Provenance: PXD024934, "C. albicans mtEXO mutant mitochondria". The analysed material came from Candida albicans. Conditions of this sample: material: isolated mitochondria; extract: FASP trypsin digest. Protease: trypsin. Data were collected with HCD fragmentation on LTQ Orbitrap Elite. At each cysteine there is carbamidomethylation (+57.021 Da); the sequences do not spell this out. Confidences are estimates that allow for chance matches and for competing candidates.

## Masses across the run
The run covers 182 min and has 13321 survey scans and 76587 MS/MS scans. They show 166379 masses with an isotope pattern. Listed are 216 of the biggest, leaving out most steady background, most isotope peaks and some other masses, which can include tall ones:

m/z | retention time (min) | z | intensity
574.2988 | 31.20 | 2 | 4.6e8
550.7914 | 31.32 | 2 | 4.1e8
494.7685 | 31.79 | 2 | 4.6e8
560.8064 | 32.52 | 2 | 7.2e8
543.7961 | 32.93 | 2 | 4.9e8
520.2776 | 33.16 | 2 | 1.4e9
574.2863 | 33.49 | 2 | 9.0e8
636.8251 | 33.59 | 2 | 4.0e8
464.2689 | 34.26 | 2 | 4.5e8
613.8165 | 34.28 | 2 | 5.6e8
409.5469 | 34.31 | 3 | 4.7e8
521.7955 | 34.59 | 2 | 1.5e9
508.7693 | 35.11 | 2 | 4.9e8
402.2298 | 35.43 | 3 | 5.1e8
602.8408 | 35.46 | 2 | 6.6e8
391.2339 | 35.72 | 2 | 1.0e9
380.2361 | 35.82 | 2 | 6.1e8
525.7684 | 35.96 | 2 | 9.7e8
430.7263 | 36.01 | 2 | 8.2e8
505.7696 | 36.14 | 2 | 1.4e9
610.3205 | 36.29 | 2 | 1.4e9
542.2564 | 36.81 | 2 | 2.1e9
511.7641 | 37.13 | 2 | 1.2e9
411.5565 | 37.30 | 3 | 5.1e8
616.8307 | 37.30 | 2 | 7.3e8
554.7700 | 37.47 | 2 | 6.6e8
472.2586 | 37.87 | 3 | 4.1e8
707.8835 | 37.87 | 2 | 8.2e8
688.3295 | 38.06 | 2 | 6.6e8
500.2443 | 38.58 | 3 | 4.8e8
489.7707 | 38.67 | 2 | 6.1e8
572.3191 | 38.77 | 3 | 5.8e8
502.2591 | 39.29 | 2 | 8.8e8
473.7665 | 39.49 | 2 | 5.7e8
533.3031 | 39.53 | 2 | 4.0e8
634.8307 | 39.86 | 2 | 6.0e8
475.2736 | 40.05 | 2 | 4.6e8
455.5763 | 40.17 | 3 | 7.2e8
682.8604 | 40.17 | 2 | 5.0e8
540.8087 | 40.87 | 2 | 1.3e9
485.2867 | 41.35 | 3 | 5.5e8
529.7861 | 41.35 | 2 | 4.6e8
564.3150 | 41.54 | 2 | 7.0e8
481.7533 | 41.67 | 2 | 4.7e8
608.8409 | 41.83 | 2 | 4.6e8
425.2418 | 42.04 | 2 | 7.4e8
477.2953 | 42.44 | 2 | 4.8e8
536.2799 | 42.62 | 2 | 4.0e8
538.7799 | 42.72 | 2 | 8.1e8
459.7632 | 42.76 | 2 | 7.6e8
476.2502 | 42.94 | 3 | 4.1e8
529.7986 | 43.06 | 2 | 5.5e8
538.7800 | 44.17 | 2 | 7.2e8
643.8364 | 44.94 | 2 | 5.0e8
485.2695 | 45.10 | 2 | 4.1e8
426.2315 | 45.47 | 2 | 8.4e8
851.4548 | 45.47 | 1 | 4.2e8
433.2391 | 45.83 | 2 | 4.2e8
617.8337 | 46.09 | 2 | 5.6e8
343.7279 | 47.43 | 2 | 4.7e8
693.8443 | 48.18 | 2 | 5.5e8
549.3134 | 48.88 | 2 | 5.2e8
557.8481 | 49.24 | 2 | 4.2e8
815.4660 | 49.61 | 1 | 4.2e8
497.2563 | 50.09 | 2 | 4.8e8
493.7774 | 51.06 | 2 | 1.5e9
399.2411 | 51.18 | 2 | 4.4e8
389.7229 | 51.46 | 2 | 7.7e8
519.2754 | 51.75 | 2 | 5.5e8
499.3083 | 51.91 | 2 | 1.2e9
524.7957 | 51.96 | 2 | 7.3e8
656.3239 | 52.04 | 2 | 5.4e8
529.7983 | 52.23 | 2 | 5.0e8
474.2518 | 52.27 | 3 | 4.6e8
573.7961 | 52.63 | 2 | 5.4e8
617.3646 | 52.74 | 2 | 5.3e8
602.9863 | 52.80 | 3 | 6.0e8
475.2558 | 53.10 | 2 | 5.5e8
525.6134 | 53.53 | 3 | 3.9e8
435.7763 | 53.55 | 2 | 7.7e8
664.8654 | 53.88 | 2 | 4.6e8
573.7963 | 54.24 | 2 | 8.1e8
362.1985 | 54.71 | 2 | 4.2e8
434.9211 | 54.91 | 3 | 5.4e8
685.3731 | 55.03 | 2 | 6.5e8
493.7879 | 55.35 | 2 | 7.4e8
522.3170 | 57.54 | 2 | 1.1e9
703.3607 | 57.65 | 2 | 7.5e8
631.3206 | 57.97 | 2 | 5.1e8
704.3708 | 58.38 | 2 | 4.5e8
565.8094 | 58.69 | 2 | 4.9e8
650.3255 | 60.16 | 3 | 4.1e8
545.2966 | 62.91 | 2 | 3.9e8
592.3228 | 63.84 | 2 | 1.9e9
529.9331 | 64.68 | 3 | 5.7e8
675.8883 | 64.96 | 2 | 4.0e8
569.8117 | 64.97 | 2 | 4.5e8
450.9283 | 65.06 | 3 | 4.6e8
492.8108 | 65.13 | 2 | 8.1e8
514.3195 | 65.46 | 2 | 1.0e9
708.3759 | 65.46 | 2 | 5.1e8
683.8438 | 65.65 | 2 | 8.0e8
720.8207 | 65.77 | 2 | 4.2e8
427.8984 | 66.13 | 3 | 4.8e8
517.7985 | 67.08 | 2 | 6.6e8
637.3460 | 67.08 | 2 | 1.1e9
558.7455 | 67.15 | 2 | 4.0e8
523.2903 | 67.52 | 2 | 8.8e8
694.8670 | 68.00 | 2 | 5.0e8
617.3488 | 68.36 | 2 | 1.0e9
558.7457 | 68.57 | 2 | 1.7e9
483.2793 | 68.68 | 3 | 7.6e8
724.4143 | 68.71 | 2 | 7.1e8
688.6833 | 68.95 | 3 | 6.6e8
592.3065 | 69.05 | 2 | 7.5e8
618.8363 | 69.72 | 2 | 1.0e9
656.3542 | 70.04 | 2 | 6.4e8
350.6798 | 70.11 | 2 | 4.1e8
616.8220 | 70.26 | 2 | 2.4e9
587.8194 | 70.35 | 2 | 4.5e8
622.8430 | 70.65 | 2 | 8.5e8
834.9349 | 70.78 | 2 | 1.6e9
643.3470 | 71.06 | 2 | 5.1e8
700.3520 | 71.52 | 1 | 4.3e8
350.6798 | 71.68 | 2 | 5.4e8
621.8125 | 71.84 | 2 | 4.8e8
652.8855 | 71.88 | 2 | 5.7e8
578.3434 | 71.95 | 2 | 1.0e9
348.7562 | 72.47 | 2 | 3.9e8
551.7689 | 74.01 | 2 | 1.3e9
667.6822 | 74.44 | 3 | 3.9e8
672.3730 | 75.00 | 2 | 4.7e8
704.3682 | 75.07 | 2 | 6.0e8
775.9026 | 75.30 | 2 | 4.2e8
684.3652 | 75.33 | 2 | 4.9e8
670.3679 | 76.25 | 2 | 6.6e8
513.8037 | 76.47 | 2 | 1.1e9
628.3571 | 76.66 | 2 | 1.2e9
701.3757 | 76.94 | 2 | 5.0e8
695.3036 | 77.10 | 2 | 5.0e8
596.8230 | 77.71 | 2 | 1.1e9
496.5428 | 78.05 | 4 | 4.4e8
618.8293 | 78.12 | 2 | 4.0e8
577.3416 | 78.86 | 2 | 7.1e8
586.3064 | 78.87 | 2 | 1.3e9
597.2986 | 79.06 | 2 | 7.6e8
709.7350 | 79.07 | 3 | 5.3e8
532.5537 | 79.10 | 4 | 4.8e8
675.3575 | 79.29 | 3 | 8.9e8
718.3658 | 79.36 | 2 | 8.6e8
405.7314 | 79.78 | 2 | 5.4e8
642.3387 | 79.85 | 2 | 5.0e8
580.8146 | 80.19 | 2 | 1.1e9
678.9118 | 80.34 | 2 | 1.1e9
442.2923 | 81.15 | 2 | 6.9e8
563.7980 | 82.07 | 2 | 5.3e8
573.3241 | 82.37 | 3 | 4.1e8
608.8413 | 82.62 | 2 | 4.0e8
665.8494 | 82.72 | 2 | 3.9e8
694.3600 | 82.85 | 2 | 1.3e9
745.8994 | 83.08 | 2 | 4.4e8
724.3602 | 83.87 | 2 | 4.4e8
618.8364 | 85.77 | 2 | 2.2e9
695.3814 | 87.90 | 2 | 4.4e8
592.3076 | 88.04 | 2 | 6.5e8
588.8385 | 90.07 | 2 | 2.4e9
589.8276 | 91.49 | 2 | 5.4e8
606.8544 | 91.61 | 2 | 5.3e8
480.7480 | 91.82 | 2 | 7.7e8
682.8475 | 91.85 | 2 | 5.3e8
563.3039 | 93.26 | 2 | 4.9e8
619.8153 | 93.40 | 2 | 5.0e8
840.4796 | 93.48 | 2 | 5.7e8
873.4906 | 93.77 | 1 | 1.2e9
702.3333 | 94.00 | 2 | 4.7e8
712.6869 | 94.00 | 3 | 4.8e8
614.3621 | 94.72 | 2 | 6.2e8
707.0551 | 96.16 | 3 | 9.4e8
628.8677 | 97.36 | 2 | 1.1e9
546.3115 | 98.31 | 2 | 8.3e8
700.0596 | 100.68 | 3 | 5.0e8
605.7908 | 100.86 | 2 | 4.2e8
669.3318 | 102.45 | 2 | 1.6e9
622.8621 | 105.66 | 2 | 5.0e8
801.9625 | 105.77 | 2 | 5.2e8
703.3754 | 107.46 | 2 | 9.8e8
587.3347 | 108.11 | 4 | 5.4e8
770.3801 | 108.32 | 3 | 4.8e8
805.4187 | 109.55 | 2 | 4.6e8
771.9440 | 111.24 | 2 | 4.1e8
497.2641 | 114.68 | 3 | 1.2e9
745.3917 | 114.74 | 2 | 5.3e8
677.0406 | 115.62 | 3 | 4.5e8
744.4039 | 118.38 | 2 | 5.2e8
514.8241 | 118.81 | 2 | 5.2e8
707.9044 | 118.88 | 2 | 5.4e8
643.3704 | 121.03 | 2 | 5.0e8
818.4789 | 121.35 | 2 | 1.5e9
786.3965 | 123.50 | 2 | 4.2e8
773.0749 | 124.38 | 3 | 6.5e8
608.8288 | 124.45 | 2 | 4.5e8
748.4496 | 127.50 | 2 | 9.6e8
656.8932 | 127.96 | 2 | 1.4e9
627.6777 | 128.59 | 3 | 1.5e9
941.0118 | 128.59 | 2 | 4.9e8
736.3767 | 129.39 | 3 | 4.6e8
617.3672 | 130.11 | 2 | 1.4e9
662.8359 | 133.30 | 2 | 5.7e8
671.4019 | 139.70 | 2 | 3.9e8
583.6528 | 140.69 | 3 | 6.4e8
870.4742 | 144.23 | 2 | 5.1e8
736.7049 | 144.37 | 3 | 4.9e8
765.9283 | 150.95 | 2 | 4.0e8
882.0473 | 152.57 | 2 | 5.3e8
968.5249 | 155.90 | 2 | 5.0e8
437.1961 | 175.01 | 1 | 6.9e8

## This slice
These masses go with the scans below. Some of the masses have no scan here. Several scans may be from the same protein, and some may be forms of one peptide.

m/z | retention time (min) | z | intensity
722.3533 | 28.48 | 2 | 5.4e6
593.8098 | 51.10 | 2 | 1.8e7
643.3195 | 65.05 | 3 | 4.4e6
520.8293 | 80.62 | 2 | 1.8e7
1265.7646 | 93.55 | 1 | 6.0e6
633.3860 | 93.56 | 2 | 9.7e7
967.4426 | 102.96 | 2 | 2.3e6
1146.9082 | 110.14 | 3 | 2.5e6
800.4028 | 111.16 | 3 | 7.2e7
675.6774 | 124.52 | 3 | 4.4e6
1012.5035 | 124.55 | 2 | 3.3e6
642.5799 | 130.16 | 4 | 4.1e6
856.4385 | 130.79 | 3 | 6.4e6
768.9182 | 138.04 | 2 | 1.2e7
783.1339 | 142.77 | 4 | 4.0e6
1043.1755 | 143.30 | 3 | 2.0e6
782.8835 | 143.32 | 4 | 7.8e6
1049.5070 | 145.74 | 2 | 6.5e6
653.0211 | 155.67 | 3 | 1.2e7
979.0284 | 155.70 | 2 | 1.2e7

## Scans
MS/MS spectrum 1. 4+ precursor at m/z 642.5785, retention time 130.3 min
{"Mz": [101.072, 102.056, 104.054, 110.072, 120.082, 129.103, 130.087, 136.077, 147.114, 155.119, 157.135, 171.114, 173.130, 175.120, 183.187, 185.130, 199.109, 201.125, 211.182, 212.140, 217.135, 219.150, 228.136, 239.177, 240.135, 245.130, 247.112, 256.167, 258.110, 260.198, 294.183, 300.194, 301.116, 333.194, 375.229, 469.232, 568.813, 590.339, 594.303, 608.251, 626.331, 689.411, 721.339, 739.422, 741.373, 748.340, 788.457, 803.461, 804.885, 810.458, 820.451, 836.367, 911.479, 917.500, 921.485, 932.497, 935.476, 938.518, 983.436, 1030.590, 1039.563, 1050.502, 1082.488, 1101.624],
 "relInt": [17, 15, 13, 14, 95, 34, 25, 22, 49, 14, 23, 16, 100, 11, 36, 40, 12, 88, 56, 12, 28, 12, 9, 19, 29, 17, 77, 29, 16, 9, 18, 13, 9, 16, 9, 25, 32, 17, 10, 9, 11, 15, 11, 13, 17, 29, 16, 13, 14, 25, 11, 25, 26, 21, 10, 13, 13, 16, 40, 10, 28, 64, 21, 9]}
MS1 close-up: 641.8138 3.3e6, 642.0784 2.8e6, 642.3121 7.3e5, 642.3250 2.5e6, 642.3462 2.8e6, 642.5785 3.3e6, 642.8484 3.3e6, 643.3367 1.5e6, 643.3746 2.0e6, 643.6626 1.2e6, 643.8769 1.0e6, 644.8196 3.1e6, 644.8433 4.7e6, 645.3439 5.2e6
First choice: DANLKDSIEEHENLIEQAANALK with an M+2 precursor
Est. probability: 85%
Other contenders: anything else (confidence 15%)
Fragment annotation: 147.11 y_1, 129.10 y_1-H2O, 748.34 b_13++, 911.48 y_16++, 130.09 y_1-NH3, 294.18 y_6++, 101.07 imm Q, 102.06 imm E, 110.07 imm H, 804.89 b_14++, 260.20 y_2, 301.12 b_3

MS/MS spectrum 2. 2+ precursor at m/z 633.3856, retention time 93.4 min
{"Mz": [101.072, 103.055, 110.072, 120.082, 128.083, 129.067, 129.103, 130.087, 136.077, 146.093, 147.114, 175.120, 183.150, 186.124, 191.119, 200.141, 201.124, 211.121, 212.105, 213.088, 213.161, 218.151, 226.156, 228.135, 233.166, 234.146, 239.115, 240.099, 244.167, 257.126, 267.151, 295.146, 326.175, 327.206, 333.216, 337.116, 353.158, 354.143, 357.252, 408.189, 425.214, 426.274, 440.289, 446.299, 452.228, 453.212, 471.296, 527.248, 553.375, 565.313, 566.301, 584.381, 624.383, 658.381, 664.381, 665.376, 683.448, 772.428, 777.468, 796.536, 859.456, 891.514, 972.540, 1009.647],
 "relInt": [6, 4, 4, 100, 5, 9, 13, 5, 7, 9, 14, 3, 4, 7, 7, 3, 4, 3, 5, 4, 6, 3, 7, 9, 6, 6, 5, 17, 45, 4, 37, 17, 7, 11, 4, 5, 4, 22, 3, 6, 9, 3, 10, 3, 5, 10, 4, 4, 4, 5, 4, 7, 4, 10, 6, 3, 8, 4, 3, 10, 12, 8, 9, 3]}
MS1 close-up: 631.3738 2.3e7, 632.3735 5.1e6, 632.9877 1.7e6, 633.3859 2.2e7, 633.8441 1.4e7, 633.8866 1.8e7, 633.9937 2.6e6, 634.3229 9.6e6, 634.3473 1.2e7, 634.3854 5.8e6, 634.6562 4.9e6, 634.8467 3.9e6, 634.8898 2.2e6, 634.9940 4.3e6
First choice: QQNVLVLNIPK
Est. probability: 99%
Fragment annotation: 244.17 y_2, 354.14 b_3-NH3, 240.10 b_2-NH3, 147.11 y_1, 129.10 y_1-H2O, 327.21 int NVL, 796.54 y_7, 453.21 b_4-NH3, 440.29 int LVLN, 683.45 y_6, 891.51 b_8-H2O, 226.16 y_2-H2O, 584.38 y_5, 101.07 a_1, 664.38 b_6-H2O, 239.12 b_2-H2O, 452.23 b_4-H2O, 565.31 b_5-H2O, 130.09 y_1-NH3, 257.13 b_2, 566.30 b_5-NH3, 624.38 prec-H2O++, 353.16 b_3-H2O, 471.30 y_4, 357.25 y_3, 1009.65 y_9, 426.27 int NVLV, 777.47 b_7-H2O
Probable second peptide in the scan: FFISNPDLVSK, 2+, precursor 633.84. Ions: 234.15 y_2, 295.15 b_2, 333.22 y_3, 446.30 y_4, 658.38 y_6, 772.43 y_7, 859.46 y_8, 972.54 y_9

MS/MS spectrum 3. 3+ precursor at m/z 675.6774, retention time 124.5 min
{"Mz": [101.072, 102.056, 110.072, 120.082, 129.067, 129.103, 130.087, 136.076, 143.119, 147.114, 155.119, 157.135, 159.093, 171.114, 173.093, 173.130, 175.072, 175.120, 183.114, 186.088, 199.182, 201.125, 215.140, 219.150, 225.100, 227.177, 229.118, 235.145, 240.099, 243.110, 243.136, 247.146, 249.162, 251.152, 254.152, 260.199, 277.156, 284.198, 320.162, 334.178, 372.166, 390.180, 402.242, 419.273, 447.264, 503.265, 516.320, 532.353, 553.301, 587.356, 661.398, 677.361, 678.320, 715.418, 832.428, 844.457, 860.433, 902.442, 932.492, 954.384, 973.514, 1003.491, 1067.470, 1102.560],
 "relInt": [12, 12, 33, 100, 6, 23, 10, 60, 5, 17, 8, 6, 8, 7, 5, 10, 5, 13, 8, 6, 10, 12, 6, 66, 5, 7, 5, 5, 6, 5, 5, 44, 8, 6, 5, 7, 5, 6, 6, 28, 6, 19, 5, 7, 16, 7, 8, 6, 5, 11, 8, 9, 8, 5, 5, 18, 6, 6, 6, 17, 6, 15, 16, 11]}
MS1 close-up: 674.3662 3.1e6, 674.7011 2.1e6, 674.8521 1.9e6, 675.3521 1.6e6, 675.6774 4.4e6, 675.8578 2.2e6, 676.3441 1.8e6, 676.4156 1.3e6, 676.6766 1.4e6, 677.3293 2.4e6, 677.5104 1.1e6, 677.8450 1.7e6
First choice: DSIEEHENLIEQAANALK with an M+1 precursor
Est. probability: 90%
Fragment annotation: 110.07 imm H, 129.10 y_1-H2O, 844.46 y_8, 954.38 b_8, 147.11 y_1, 1067.47 b_9, 102.06 imm E, 101.07 imm Q, 587.36 y_6, 130.09 y_1-NH3, 516.32 y_5, 260.20 y_2, 715.42 y_7, 175.07 a_2

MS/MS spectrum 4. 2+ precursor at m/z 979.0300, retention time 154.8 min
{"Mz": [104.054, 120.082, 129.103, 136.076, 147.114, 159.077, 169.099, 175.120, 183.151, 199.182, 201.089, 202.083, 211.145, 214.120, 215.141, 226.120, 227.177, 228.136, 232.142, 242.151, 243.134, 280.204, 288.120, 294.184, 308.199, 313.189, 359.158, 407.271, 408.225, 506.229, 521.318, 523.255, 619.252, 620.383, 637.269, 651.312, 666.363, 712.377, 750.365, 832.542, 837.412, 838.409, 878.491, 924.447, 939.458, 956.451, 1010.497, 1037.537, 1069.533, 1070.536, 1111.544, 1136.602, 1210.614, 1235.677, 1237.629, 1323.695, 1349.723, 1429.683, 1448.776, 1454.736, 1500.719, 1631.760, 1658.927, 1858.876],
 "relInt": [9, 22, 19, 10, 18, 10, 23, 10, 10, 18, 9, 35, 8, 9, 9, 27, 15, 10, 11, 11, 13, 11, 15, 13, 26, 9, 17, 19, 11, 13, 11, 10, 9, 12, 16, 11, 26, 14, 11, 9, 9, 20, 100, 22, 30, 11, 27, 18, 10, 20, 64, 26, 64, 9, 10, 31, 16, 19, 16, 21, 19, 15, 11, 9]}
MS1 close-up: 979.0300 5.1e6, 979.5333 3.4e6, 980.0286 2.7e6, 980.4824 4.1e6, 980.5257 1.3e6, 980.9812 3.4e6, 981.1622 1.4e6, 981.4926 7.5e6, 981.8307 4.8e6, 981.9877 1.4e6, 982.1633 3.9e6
First choice: SNPPIVNVVISSVQDNFK
Est. probability: 99%
Fragment annotation: 878.49 y_16++, 202.08 b_2, 308.20 int PPI, 666.36 y_12-H2O++, 1136.60 y_10, 120.08 imm F, 924.45 y_8, 407.27 int PPIV, 129.10 y_1-H2O, 1037.54 y_9, 147.11 y_1, 1349.72 y_12, 1448.78 y_13, 506.23 y_4-NH3, 294.18 y_2, 620.38 int PPIVNV, 1658.93 y_15, 651.31 y_5, 408.23 y_3, 523.26 y_4, 1235.68 y_11, 313.19 int VNV, 837.41 y_7

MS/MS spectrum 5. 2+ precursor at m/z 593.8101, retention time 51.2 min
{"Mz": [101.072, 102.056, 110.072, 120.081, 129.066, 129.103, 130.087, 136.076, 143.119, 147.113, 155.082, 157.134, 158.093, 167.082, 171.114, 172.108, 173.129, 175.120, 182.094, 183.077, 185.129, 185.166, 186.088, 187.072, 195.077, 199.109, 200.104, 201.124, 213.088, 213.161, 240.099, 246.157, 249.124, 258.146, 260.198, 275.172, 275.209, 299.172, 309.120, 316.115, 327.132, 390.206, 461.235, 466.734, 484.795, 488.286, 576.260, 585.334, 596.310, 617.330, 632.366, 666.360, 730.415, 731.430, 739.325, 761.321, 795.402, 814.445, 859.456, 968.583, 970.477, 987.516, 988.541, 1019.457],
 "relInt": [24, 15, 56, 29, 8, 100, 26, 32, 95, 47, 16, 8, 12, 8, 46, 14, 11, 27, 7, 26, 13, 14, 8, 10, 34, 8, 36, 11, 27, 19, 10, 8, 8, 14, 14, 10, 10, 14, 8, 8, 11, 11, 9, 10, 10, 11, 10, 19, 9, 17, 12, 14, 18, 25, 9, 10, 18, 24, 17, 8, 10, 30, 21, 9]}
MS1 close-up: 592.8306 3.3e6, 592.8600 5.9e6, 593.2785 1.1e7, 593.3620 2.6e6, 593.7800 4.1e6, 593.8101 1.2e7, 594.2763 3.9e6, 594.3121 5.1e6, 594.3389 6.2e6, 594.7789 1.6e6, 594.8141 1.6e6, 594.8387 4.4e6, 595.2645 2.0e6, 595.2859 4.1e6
First choice: AQQELEEIAR
Est. probability: 99%
Fragment annotation: 200.10 b_2, 987.52 y_8, 175.12 y_1, 183.08 b_2-NH3, 101.07 imm Q, 730.42 y_6, 617.33 y_5, 859.46 y_7, 102.06 imm E, 172.11 a_2, 158.09 y_1-NH3, 488.29 y_4, 246.16 y_2, 182.09 b_2-H2O

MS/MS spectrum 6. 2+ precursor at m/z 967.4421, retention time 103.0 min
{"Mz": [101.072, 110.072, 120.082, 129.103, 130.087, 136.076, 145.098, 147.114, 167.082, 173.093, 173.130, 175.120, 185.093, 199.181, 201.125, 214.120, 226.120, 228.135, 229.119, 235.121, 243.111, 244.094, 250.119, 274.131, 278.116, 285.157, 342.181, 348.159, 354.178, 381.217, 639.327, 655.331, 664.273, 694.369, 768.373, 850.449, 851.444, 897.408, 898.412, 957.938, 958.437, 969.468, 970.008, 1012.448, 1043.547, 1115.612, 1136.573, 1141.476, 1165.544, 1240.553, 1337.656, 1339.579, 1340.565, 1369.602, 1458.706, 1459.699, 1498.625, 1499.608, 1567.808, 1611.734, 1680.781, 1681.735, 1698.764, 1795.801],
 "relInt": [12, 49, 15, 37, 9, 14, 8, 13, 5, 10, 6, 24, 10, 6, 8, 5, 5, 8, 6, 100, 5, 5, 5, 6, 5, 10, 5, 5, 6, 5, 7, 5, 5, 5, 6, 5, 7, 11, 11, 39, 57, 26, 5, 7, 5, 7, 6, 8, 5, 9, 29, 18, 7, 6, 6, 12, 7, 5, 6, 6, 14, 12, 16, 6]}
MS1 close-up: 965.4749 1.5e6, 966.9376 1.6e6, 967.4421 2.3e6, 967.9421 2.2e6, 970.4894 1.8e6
First choice: HPSLEEVEDEESVMFR with an M+1 precursor
Est. probability: 99%
Fragment annotation: 235.12 b_2, 958.44 prec-NH3++, 110.07 imm H, 957.94 prec-H2O++, 175.12 y_1, 1698.76 y_14, 120.08 imm F, 1681.74 y_14-NH3, 898.41 y_15++, 897.41 y_7, 185.09 int PS, 1240.55 y_10, 1141.48 y_9, 201.13 int SL, 639.33 y_5, 1012.45 y_8, 1498.63 y_12, 768.37 y_6, 1611.73 y_13, 1795.80 y_15, 173.13 int SL-CO, 229.12 int EV, 1369.60 y_11, 655.33 int PSLEEV, 167.08 int PS-H2O

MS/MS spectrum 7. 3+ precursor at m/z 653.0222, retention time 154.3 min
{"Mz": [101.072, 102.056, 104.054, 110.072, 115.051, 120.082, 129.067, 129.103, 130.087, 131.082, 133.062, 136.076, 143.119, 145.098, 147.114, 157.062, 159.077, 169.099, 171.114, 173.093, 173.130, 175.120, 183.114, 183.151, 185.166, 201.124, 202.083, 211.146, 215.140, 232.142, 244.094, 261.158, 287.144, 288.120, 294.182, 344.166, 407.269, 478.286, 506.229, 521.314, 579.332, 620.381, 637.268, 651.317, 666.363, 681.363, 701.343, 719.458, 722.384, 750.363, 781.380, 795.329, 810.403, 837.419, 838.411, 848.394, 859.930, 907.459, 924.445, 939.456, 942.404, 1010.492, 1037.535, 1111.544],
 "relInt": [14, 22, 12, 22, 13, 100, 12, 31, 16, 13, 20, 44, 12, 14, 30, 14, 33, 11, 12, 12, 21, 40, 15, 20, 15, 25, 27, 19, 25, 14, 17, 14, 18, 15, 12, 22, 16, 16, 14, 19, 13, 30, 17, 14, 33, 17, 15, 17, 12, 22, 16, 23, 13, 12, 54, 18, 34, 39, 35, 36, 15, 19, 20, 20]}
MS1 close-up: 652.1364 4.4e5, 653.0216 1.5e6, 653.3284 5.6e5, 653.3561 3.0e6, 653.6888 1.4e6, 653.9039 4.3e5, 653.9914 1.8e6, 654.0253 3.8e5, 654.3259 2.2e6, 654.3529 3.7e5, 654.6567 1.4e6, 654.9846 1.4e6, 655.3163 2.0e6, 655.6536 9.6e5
Same neutral mass as scan 4, in a different charge state. The peaks in common include that scan's b_2, y_1, y_2, y_5, y_7, y_8 and y_9.
First choice: SNPPIVNVVISSVQDNFK
Est. probability: 99%
Fragment annotation: 120.08 imm F, 924.45 y_8, 666.36 y_12-H2O++, 129.10 y_1-H2O, 620.38 int PPIVNV, 147.11 y_1, 202.08 b_2, 1037.54 y_9, 521.31 int PPIVN, 130.09 y_1-NH3, 407.27 int PPIV, 651.32 y_5, 101.07 imm Q, 506.23 y_4-NH3, 837.42 y_7, 722.38 b_7, 294.18 y_2
Probable second peptide in the scan: TGEAFMIVTATGDSTFVGR, 3+, precursor 653.99. Ions: 159.08 b_2, 175.12 y_1, 232.14 y_2, 288.12 b_3, 579.33 y_5, 637.27 b_6, 838.41 y_8, 939.46 y_9, 1010.49 y_10, 1111.54 y_11

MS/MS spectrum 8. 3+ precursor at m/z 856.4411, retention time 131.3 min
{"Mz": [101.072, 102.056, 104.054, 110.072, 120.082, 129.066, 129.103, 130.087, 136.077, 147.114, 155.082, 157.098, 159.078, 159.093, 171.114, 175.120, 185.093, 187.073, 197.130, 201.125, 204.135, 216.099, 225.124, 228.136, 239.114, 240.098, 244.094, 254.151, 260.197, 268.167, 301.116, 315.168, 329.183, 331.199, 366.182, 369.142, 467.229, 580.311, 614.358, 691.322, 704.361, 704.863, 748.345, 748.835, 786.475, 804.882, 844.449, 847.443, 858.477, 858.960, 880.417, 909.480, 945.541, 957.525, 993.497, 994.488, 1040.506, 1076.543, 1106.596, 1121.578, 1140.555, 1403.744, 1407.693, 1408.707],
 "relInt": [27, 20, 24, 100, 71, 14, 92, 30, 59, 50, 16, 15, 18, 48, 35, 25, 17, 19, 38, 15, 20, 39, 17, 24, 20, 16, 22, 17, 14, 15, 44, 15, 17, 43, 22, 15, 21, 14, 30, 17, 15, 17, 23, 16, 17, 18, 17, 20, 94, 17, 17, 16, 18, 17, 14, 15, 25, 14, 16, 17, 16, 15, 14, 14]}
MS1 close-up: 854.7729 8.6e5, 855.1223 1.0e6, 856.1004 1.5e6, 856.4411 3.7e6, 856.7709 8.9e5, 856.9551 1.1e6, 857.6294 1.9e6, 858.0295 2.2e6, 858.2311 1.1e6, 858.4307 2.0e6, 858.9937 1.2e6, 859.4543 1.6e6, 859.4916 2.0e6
First choice: DANLKDSIEEHENLIEQAANALK with an M+2 precursor
Est. probability: 90%
Fragment annotation: 110.07 imm H, 129.10 y_1-H2O, 147.11 y_1, 301.12 b_3, 130.09 y_1-NH3, 101.07 imm Q, 748.35 b_13++, 102.06 imm E, 187.07 b_2, 159.08 a_2, 804.88 b_14++, 691.32 b_12++, 844.45 y_8, 957.53 y_9, 260.20 y_2, 1076.54 y_19++

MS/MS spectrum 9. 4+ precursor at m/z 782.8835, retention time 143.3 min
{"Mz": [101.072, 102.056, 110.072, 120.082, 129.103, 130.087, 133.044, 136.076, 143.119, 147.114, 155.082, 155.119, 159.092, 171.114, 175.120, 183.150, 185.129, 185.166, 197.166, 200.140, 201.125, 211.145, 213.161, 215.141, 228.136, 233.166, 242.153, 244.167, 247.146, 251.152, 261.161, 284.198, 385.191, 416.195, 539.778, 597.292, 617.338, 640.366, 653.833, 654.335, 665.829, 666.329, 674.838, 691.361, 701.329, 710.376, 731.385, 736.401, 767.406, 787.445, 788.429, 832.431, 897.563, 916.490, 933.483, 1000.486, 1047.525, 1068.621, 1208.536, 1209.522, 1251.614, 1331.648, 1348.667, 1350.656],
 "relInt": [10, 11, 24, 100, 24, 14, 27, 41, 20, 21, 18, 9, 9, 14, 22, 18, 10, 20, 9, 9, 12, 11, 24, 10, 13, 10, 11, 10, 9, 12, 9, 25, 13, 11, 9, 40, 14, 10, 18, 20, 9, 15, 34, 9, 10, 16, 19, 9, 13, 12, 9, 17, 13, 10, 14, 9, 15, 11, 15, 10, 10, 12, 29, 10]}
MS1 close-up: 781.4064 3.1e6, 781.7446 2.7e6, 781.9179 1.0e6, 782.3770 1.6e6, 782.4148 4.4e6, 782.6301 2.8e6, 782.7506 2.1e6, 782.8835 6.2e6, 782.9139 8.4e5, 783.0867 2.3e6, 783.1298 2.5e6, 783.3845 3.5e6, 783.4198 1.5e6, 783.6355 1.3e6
First choice: IHYVHSNVQDILNCLLGCNDADASSALK with an M+1 precursor
Est. probability: 90%
Fragment annotation: 136.08 imm Y, 597.29 b_10++, 133.04 imm C(cam), 284.20 int LLG, 110.07 imm H, 129.10 y_1-H2O, 147.11 y_1, 654.34 b_11++ 13C, 653.83 b_11++, 710.38 b_12++, 1208.54 y_12, 130.09 y_1-NH3, 767.41 b_13++, 201.13 y_4-NH3++, 251.15 b_2, 101.07 imm Q, 539.78 b_9++, 691.36 y_7

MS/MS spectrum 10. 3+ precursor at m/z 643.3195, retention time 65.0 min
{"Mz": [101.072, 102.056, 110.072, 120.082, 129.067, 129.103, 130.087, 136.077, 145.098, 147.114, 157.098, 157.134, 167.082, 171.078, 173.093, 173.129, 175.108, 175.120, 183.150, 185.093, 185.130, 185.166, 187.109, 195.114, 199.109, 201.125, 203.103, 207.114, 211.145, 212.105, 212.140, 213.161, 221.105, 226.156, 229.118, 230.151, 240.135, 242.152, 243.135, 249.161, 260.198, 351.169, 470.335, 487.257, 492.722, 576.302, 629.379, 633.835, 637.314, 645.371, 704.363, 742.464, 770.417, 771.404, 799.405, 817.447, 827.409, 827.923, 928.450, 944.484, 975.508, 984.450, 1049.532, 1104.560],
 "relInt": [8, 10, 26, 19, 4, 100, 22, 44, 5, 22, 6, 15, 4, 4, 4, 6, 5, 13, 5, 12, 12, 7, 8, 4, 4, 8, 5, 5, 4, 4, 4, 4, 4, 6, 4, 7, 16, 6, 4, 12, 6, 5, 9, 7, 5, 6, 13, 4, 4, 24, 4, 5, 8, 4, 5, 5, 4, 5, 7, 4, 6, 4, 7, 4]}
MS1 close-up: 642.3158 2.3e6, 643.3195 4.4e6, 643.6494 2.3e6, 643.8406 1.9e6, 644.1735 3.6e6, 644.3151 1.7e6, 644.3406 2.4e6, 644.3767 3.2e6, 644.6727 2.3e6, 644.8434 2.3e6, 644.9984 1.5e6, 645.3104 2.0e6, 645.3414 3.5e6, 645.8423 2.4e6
First choice: EKEDLEQKEYDQFVK
Est. probability: 60%
Other contenders: anything else (confidence 40%)
Fragment annotation: 129.10 y_1-H2O, 136.08 imm Y, 130.09 y_1-NH3, 147.11 y_1, 120.08 imm F, 240.14 b_2-H2O, 185.09 b_3-H2O++, 102.06 a_1, 101.07 imm Q, 230.15 a_2, 928.45 y_7, 799.41 y_6, 637.31 prec-H2O+++

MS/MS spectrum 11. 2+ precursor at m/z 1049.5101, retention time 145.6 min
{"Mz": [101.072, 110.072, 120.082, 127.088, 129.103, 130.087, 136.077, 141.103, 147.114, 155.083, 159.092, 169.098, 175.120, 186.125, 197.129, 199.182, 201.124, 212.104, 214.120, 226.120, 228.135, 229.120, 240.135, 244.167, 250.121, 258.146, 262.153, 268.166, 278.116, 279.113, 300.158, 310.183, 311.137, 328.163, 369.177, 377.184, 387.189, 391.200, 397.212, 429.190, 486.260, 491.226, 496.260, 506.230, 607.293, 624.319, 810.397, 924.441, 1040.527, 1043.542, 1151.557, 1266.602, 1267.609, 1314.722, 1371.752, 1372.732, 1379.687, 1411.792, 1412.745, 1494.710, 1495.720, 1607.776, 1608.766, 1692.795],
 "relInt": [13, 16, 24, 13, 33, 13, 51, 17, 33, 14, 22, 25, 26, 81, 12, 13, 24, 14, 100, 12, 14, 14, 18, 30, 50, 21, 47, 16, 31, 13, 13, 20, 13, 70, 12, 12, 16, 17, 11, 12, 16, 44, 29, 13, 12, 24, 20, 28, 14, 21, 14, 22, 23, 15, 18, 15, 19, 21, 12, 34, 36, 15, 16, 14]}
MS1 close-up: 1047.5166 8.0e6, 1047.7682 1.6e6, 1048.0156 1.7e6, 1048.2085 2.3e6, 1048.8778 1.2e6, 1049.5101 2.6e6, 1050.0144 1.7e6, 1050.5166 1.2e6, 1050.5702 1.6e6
First choice: NVNYIDIDNINWQWYK
Est. probability: 99%
Fragment annotation: 214.12 b_2, 186.13 a_2, 328.16 b_3, 136.08 imm Y, 250.12 int NY-CO, 491.23 b_4, 1495.72 y_11 13C, 1494.71 y_11, 129.10 y_1-H2O, 147.11 y_1, 278.12 int NY, 496.26 y_3, 924.44 y_6, 201.12 int ID-CO, 624.32 y_4, 1267.61 y_9 13C, 159.09 imm W, 1266.60 y_9, 810.40 y_5, 310.18 y_2, 1379.69 y_10, 391.20 int NYI, 1608.77 y_12 13C, 1607.78 y_12, 228.14 int NI, 229.12 int ID, 1151.56 y_8, 506.23 int NYID, 130.09 y_1-NH3, 311.14 b_3-NH3, 101.07 imm Q, 429.19 int NWQ, 377.18 int VNY, 607.29 y_4-NH3

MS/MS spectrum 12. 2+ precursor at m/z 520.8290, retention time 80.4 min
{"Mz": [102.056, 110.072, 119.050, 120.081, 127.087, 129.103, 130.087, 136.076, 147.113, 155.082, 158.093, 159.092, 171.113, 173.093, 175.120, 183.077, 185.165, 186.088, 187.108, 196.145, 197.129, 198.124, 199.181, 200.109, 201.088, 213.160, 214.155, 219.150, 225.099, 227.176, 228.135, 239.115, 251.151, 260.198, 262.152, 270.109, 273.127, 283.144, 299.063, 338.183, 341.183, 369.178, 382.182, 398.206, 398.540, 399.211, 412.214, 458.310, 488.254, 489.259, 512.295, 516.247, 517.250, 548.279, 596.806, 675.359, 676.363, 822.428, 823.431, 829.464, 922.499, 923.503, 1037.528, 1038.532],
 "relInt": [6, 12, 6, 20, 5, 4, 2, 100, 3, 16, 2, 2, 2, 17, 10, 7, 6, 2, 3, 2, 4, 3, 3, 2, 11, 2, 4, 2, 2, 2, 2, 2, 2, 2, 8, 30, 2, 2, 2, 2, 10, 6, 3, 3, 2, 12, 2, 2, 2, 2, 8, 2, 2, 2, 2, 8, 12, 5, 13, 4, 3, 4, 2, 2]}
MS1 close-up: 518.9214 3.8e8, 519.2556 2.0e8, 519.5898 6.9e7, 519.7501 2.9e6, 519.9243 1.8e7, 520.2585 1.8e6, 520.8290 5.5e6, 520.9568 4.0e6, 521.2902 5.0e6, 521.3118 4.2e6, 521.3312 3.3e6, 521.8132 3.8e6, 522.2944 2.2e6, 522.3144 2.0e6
First choice: QIANIIQLK
Est. probability: 90%
Fragment annotation: 129.10 y_1-H2O, 214.16 a_2, 147.11 y_1, 260.20 y_2, 130.09 y_1-NH3

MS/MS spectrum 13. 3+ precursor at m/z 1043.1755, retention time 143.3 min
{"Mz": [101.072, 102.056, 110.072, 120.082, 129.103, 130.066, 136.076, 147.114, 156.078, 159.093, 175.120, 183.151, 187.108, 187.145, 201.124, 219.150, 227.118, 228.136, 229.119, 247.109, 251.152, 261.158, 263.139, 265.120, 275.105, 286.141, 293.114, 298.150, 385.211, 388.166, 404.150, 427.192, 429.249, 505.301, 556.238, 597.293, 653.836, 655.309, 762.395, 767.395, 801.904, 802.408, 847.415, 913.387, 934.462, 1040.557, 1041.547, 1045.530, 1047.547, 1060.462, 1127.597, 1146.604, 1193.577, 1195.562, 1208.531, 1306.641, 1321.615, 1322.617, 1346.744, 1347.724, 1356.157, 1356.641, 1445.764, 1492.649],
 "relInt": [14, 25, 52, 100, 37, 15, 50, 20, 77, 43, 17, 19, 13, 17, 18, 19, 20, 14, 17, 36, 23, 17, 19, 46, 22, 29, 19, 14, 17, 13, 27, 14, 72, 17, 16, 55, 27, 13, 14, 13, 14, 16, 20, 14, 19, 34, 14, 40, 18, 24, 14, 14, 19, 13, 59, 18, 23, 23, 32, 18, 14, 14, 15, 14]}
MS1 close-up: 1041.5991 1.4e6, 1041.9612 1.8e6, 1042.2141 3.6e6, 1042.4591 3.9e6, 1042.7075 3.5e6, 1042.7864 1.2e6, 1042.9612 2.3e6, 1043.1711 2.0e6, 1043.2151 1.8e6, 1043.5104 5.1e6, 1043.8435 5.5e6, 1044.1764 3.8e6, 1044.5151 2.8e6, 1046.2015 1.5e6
First choice: IHYVHSNVQDILNCLLGCNDADASSALK
Est. probability: 90%
Fragment annotation: 1208.53 y_12, 597.29 b_10++, 110.07 imm H, 136.08 imm Y, 129.10 y_1-H2O, 653.84 b_11++, 251.15 b_2, 1322.62 y_13 13C, 1321.62 y_13, 147.11 y_1, 847.42 b_14++, 1193.58 b_10, 201.12 y_4-NH3++, 505.30 y_5, 101.07 imm Q, 767.40 b_13++, 388.17 int LNC

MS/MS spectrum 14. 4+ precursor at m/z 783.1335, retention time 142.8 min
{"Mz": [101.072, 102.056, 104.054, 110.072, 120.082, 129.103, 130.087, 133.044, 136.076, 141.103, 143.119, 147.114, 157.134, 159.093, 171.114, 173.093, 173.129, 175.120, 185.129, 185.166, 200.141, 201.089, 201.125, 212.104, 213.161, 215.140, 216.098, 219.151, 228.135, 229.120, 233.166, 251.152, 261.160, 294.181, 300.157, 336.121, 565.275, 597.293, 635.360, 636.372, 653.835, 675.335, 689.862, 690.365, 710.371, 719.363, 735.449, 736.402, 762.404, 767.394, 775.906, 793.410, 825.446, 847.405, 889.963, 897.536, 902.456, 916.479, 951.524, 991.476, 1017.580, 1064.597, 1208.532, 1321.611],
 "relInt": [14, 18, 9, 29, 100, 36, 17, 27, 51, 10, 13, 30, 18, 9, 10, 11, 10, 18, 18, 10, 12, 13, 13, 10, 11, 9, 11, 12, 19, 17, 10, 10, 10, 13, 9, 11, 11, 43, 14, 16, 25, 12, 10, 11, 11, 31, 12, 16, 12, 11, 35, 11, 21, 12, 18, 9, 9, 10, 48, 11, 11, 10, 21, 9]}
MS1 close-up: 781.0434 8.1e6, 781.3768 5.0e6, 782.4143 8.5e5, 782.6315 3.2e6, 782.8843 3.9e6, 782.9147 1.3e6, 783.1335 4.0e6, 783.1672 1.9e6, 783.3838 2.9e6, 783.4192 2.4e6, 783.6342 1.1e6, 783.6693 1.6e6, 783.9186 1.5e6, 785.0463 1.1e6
First choice: IHYVHSNVQDILNCLLGCNDADASSALK with an M+2 precursor
Est. probability: 90%
Fragment annotation: 136.08 imm Y, 597.29 b_10++, 129.10 y_1-H2O, 719.36 b_6-H2O, 147.11 y_1, 110.07 imm H, 133.04 imm C(cam), 653.84 b_11++, 1208.53 y_12, 130.09 y_1-NH3, 101.07 imm Q, 201.13 y_4-NH3++, 847.41 b_14++, 762.40 y_8, 565.28 b_14+++, 991.48 y_10, 710.37 b_12++, 767.39 b_13++, 251.15 b_2, 1321.61 y_13

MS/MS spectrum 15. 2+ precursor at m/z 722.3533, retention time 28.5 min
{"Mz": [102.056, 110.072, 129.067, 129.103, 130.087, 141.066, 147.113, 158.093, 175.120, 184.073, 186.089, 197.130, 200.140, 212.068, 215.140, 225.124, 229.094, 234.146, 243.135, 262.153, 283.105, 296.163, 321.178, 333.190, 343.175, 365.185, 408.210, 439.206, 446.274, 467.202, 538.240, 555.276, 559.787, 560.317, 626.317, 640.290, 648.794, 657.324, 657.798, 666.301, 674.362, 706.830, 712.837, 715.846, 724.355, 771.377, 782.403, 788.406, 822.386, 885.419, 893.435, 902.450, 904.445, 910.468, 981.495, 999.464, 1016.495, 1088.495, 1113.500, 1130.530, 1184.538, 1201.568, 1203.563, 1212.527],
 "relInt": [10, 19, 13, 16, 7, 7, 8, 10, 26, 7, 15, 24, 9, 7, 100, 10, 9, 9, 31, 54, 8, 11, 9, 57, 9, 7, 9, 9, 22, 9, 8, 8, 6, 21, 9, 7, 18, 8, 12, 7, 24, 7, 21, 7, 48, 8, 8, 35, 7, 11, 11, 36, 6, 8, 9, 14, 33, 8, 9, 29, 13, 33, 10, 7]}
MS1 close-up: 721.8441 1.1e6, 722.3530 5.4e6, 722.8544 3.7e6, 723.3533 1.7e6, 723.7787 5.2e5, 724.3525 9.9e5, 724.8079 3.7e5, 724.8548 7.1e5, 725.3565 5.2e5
First choice: EIANNNNNNLASR
Est. probability: 99%
Fragment annotation: 215.14 a_2, 333.19 y_3, 262.15 y_2, 902.45 y_8, 788.41 y_7, 1016.50 y_9, 1201.57 y_11, 243.14 b_2, 1130.53 y_10, 175.12 y_1, 674.36 y_6, 446.27 y_4, 560.32 y_5, 186.09 int AN, 999.46 y_9-NH3, 1184.54 y_11-NH3, 296.16 b_3-H2O, 885.42 y_8-NH3, 225.12 b_2-H2O, 158.09 y_1-NH3, 102.06 a_1, 229.09 int NN, 1113.50 y_10-NH3, 771.38 y_7-NH3

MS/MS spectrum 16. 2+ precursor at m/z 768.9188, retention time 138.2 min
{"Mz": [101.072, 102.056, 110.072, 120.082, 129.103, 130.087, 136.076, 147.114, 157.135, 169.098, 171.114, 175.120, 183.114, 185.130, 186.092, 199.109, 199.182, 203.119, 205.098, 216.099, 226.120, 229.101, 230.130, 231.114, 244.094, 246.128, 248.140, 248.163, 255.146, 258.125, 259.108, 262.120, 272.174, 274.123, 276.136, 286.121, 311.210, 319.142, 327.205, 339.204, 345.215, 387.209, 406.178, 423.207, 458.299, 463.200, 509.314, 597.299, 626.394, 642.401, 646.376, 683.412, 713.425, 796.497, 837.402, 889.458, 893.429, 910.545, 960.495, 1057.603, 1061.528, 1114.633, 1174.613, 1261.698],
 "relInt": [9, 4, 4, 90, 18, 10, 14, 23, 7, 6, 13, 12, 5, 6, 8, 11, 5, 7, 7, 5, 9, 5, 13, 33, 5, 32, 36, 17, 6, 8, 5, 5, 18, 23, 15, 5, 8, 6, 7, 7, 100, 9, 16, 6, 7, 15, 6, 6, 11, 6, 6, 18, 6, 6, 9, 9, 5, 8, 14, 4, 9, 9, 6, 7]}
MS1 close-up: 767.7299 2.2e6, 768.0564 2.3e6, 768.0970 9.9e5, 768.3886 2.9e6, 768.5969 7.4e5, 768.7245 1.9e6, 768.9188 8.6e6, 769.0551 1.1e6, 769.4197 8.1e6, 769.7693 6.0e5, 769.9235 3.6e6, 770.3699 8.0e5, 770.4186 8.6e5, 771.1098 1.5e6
First choice: QFFGFNLGPAIPTK
Est. probability: 99%
Fragment annotation: 345.22 y_3, 120.08 imm F, 248.14 a_2, 147.11 y_1, 683.41 y_7, 129.10 y_1-H2O, 248.16 y_2, 406.18 b_3-NH3, 276.14 b_2, 463.20 b_4-NH3, 171.11 int LG, 626.39 y_6, 199.11 int PT, 130.09 y_1-NH3, 101.07 a_1, 1061.53 b_10-H2O, 1114.63 y_11, 837.40 b_7-NH3, 226.12 int GPA, 258.13 b_2-H2O, 910.55 y_9, 327.21 y_3-H2O, 1261.70 y_12, 339.20 int LGPA, 458.30 y_4, 157.14 int AI-CO, 205.10 int FG, 423.21 b_3, 319.14 int GFN, 169.10 int PA, 1174.61 b_11-H2O, 796.50 y_8, 185.13 int AI, 262.12 int FN, 893.43 b_8-H2O, 259.11 b_2-NH3, 1057.60 y_10
Probable second peptide in the scan: CLIPMGITNENVANEFNIPR, 3+, precursor 768.05. Ions: 175.12 y_1, 272.17 y_2, 274.12 b_2, 387.21 b_3, 646.38 y_5, 889.46 y_7, 960.50 y_8

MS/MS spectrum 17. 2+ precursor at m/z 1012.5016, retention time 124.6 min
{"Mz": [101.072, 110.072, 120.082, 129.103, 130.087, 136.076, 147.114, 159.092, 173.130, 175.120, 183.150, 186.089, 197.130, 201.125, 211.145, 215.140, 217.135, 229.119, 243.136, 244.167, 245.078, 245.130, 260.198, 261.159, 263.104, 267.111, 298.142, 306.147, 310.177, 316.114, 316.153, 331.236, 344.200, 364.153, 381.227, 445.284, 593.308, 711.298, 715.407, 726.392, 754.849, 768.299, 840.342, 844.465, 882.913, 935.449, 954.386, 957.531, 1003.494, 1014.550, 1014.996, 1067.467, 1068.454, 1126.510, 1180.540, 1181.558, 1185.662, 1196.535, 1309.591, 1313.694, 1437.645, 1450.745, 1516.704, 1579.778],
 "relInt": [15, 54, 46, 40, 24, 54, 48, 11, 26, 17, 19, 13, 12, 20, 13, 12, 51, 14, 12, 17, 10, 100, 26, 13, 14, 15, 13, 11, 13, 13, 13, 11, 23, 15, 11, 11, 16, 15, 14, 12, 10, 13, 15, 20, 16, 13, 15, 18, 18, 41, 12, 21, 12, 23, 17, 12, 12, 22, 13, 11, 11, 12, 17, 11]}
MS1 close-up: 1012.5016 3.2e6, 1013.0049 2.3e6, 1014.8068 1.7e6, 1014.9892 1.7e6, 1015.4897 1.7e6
First choice: DSIEEHENLIEQAANALK
Est. probability: 99%
Fragment annotation: 110.07 imm H, 147.11 y_1, 129.10 y_1-H2O, 260.20 y_2, 130.09 y_1-NH3, 1067.47 b_9, 844.47 y_8, 1003.49 prec-H2O++, 957.53 y_9, 1180.54 b_10, 882.91 b_16++, 840.34 b_7, 954.39 b_8, 711.30 b_6, 101.07 imm Q, 715.41 y_7, 298.14 b_3-H2O, 1309.59 b_11, 316.15 b_3, 1450.75 y_13, 331.24 y_3, 1313.69 y_12, 1579.78 y_14, 1437.65 b_12, 445.28 y_4, 754.85 b_13++

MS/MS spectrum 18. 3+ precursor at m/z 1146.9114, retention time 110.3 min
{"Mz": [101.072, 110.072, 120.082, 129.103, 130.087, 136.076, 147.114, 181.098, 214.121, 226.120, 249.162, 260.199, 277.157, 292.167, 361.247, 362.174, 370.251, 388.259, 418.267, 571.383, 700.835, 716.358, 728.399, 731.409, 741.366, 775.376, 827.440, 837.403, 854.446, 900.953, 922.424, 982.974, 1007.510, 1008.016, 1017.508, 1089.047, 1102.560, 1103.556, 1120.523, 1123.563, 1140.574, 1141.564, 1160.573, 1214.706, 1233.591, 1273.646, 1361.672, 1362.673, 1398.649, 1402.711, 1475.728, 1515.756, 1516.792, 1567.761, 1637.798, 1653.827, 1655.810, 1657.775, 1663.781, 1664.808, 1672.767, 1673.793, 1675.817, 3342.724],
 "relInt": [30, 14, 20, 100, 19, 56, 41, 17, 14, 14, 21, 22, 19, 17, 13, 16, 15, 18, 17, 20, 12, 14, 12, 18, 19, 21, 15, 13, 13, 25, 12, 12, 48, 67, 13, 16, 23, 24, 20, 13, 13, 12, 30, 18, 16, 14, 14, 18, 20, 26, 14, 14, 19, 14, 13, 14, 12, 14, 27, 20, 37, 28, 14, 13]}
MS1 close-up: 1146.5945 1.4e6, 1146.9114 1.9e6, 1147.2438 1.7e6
First choice: KLETEDEFQIQIYKPYGNYN(deam)NYEVNVVK
Est. probability: 20%
Other contenders: KLETEDEFQIQIYKPYGN(deam)YNNYEVNVVK (confidence 20%); KLETEDEFQIQIYKPYGNYNN(deam)YEVNVVK (confidence 20%); KLETEDEFQIQIYKPYGNYNNYEVN(deam)VVK (confidence 20%); anything else (confidence 20%)
Fragment annotation, assuming the first: 129.10 y_1-H2O, 136.08 imm Y, 147.11 y_1, 101.07 imm Q, 1673.79 y_14, 1103.56 y_18++, 1120.52 b_9, 120.08 imm F, 130.09 y_1-NH3, 1362.67 b_11 13C, 1233.59 b_10, 716.36 b_6, 1361.67 b_11, 1475.73 y_24-NH3++, 837.40 y_14++, 1637.80 b_13, 1655.81 y_27++, 982.97 y_16++

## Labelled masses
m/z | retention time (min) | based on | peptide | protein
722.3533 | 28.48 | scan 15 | EIANNNNNNLASR | Uncharacterized protein (A0A1D8PQJ8)
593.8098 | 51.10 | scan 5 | AQQELEEIAR | Uncharacterized protein (A0A1D8PQJ8)
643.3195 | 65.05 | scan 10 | EKEDLEQKEYDQFVK (uncertain) | Uncharacterized protein (A0A1D8PQJ8), if the peptide is right
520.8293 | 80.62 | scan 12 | QIANIIQLK | PIS1
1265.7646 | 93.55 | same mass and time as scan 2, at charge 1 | QQNVLVLNIPK | Uncharacterized protein (A0A1D8PQJ8)
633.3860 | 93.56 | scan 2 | QQNVLVLNIPK | Uncharacterized protein (A0A1D8PQJ8)
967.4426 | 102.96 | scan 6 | HPSLEEVEDEESVMFR with an M+1 precursor | Uncharacterized protein (A0A1D8PQJ8)
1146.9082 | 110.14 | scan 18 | KLETEDEFQIQIYKPYGNYN(deam)NYEVNVVK (uncertain) | Uncharacterized protein (A0A1D8PQJ8)
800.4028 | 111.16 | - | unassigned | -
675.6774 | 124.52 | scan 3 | DSIEEHENLIEQAANALK with an M+1 precursor | Uncharacterized protein (A0A1D8PQJ8)
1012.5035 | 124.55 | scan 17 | DSIEEHENLIEQAANALK | Uncharacterized protein (A0A1D8PQJ8)
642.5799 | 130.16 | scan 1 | DANLKDSIEEHENLIEQAANALK with an M+2 precursor | Uncharacterized protein (A0A1D8PQJ8)
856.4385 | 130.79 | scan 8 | DANLKDSIEEHENLIEQAANALK with an M+2 precursor | Uncharacterized protein (A0A1D8PQJ8)
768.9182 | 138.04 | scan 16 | QFFGFNLGPAIPTK | Uncharacterized protein (A0A1D8PQJ8)
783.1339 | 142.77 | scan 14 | IHYVHSNVQDILNCLLGCNDADASSALK with an M+2 precursor | Uncharacterized protein (A0A1D8PQJ8)
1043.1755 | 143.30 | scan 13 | IHYVHSNVQDILNCLLGCNDADASSALK | Uncharacterized protein (A0A1D8PQJ8)
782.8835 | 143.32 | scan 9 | IHYVHSNVQDILNCLLGCNDADASSALK with an M+1 precursor | Uncharacterized protein (A0A1D8PQJ8)
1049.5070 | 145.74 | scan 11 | NVNYIDIDNINWQWYK | Uncharacterized protein (A0A1D8PQJ8)
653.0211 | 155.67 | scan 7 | SNPPIVNVVISSVQDNFK | Uncharacterized protein (A0A1D8PQJ8)
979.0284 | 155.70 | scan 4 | SNPPIVNVVISSVQDNFK | Uncharacterized protein (A0A1D8PQJ8)

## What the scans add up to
- Scans 1, 2, 3, 4, 5, 6, 7, 8, 9, 11, 13, 14, 15, 16, 17 and 18: 11 peptides of Uncharacterized protein (CAALFM_C700350CA, A0A1D8PQJ8). These scans cover residues 43-88, 94-120, 122-149, 183-218, 276-285, 340-353 and 419-434 of its 439 residues. Scan 10 may belong here too.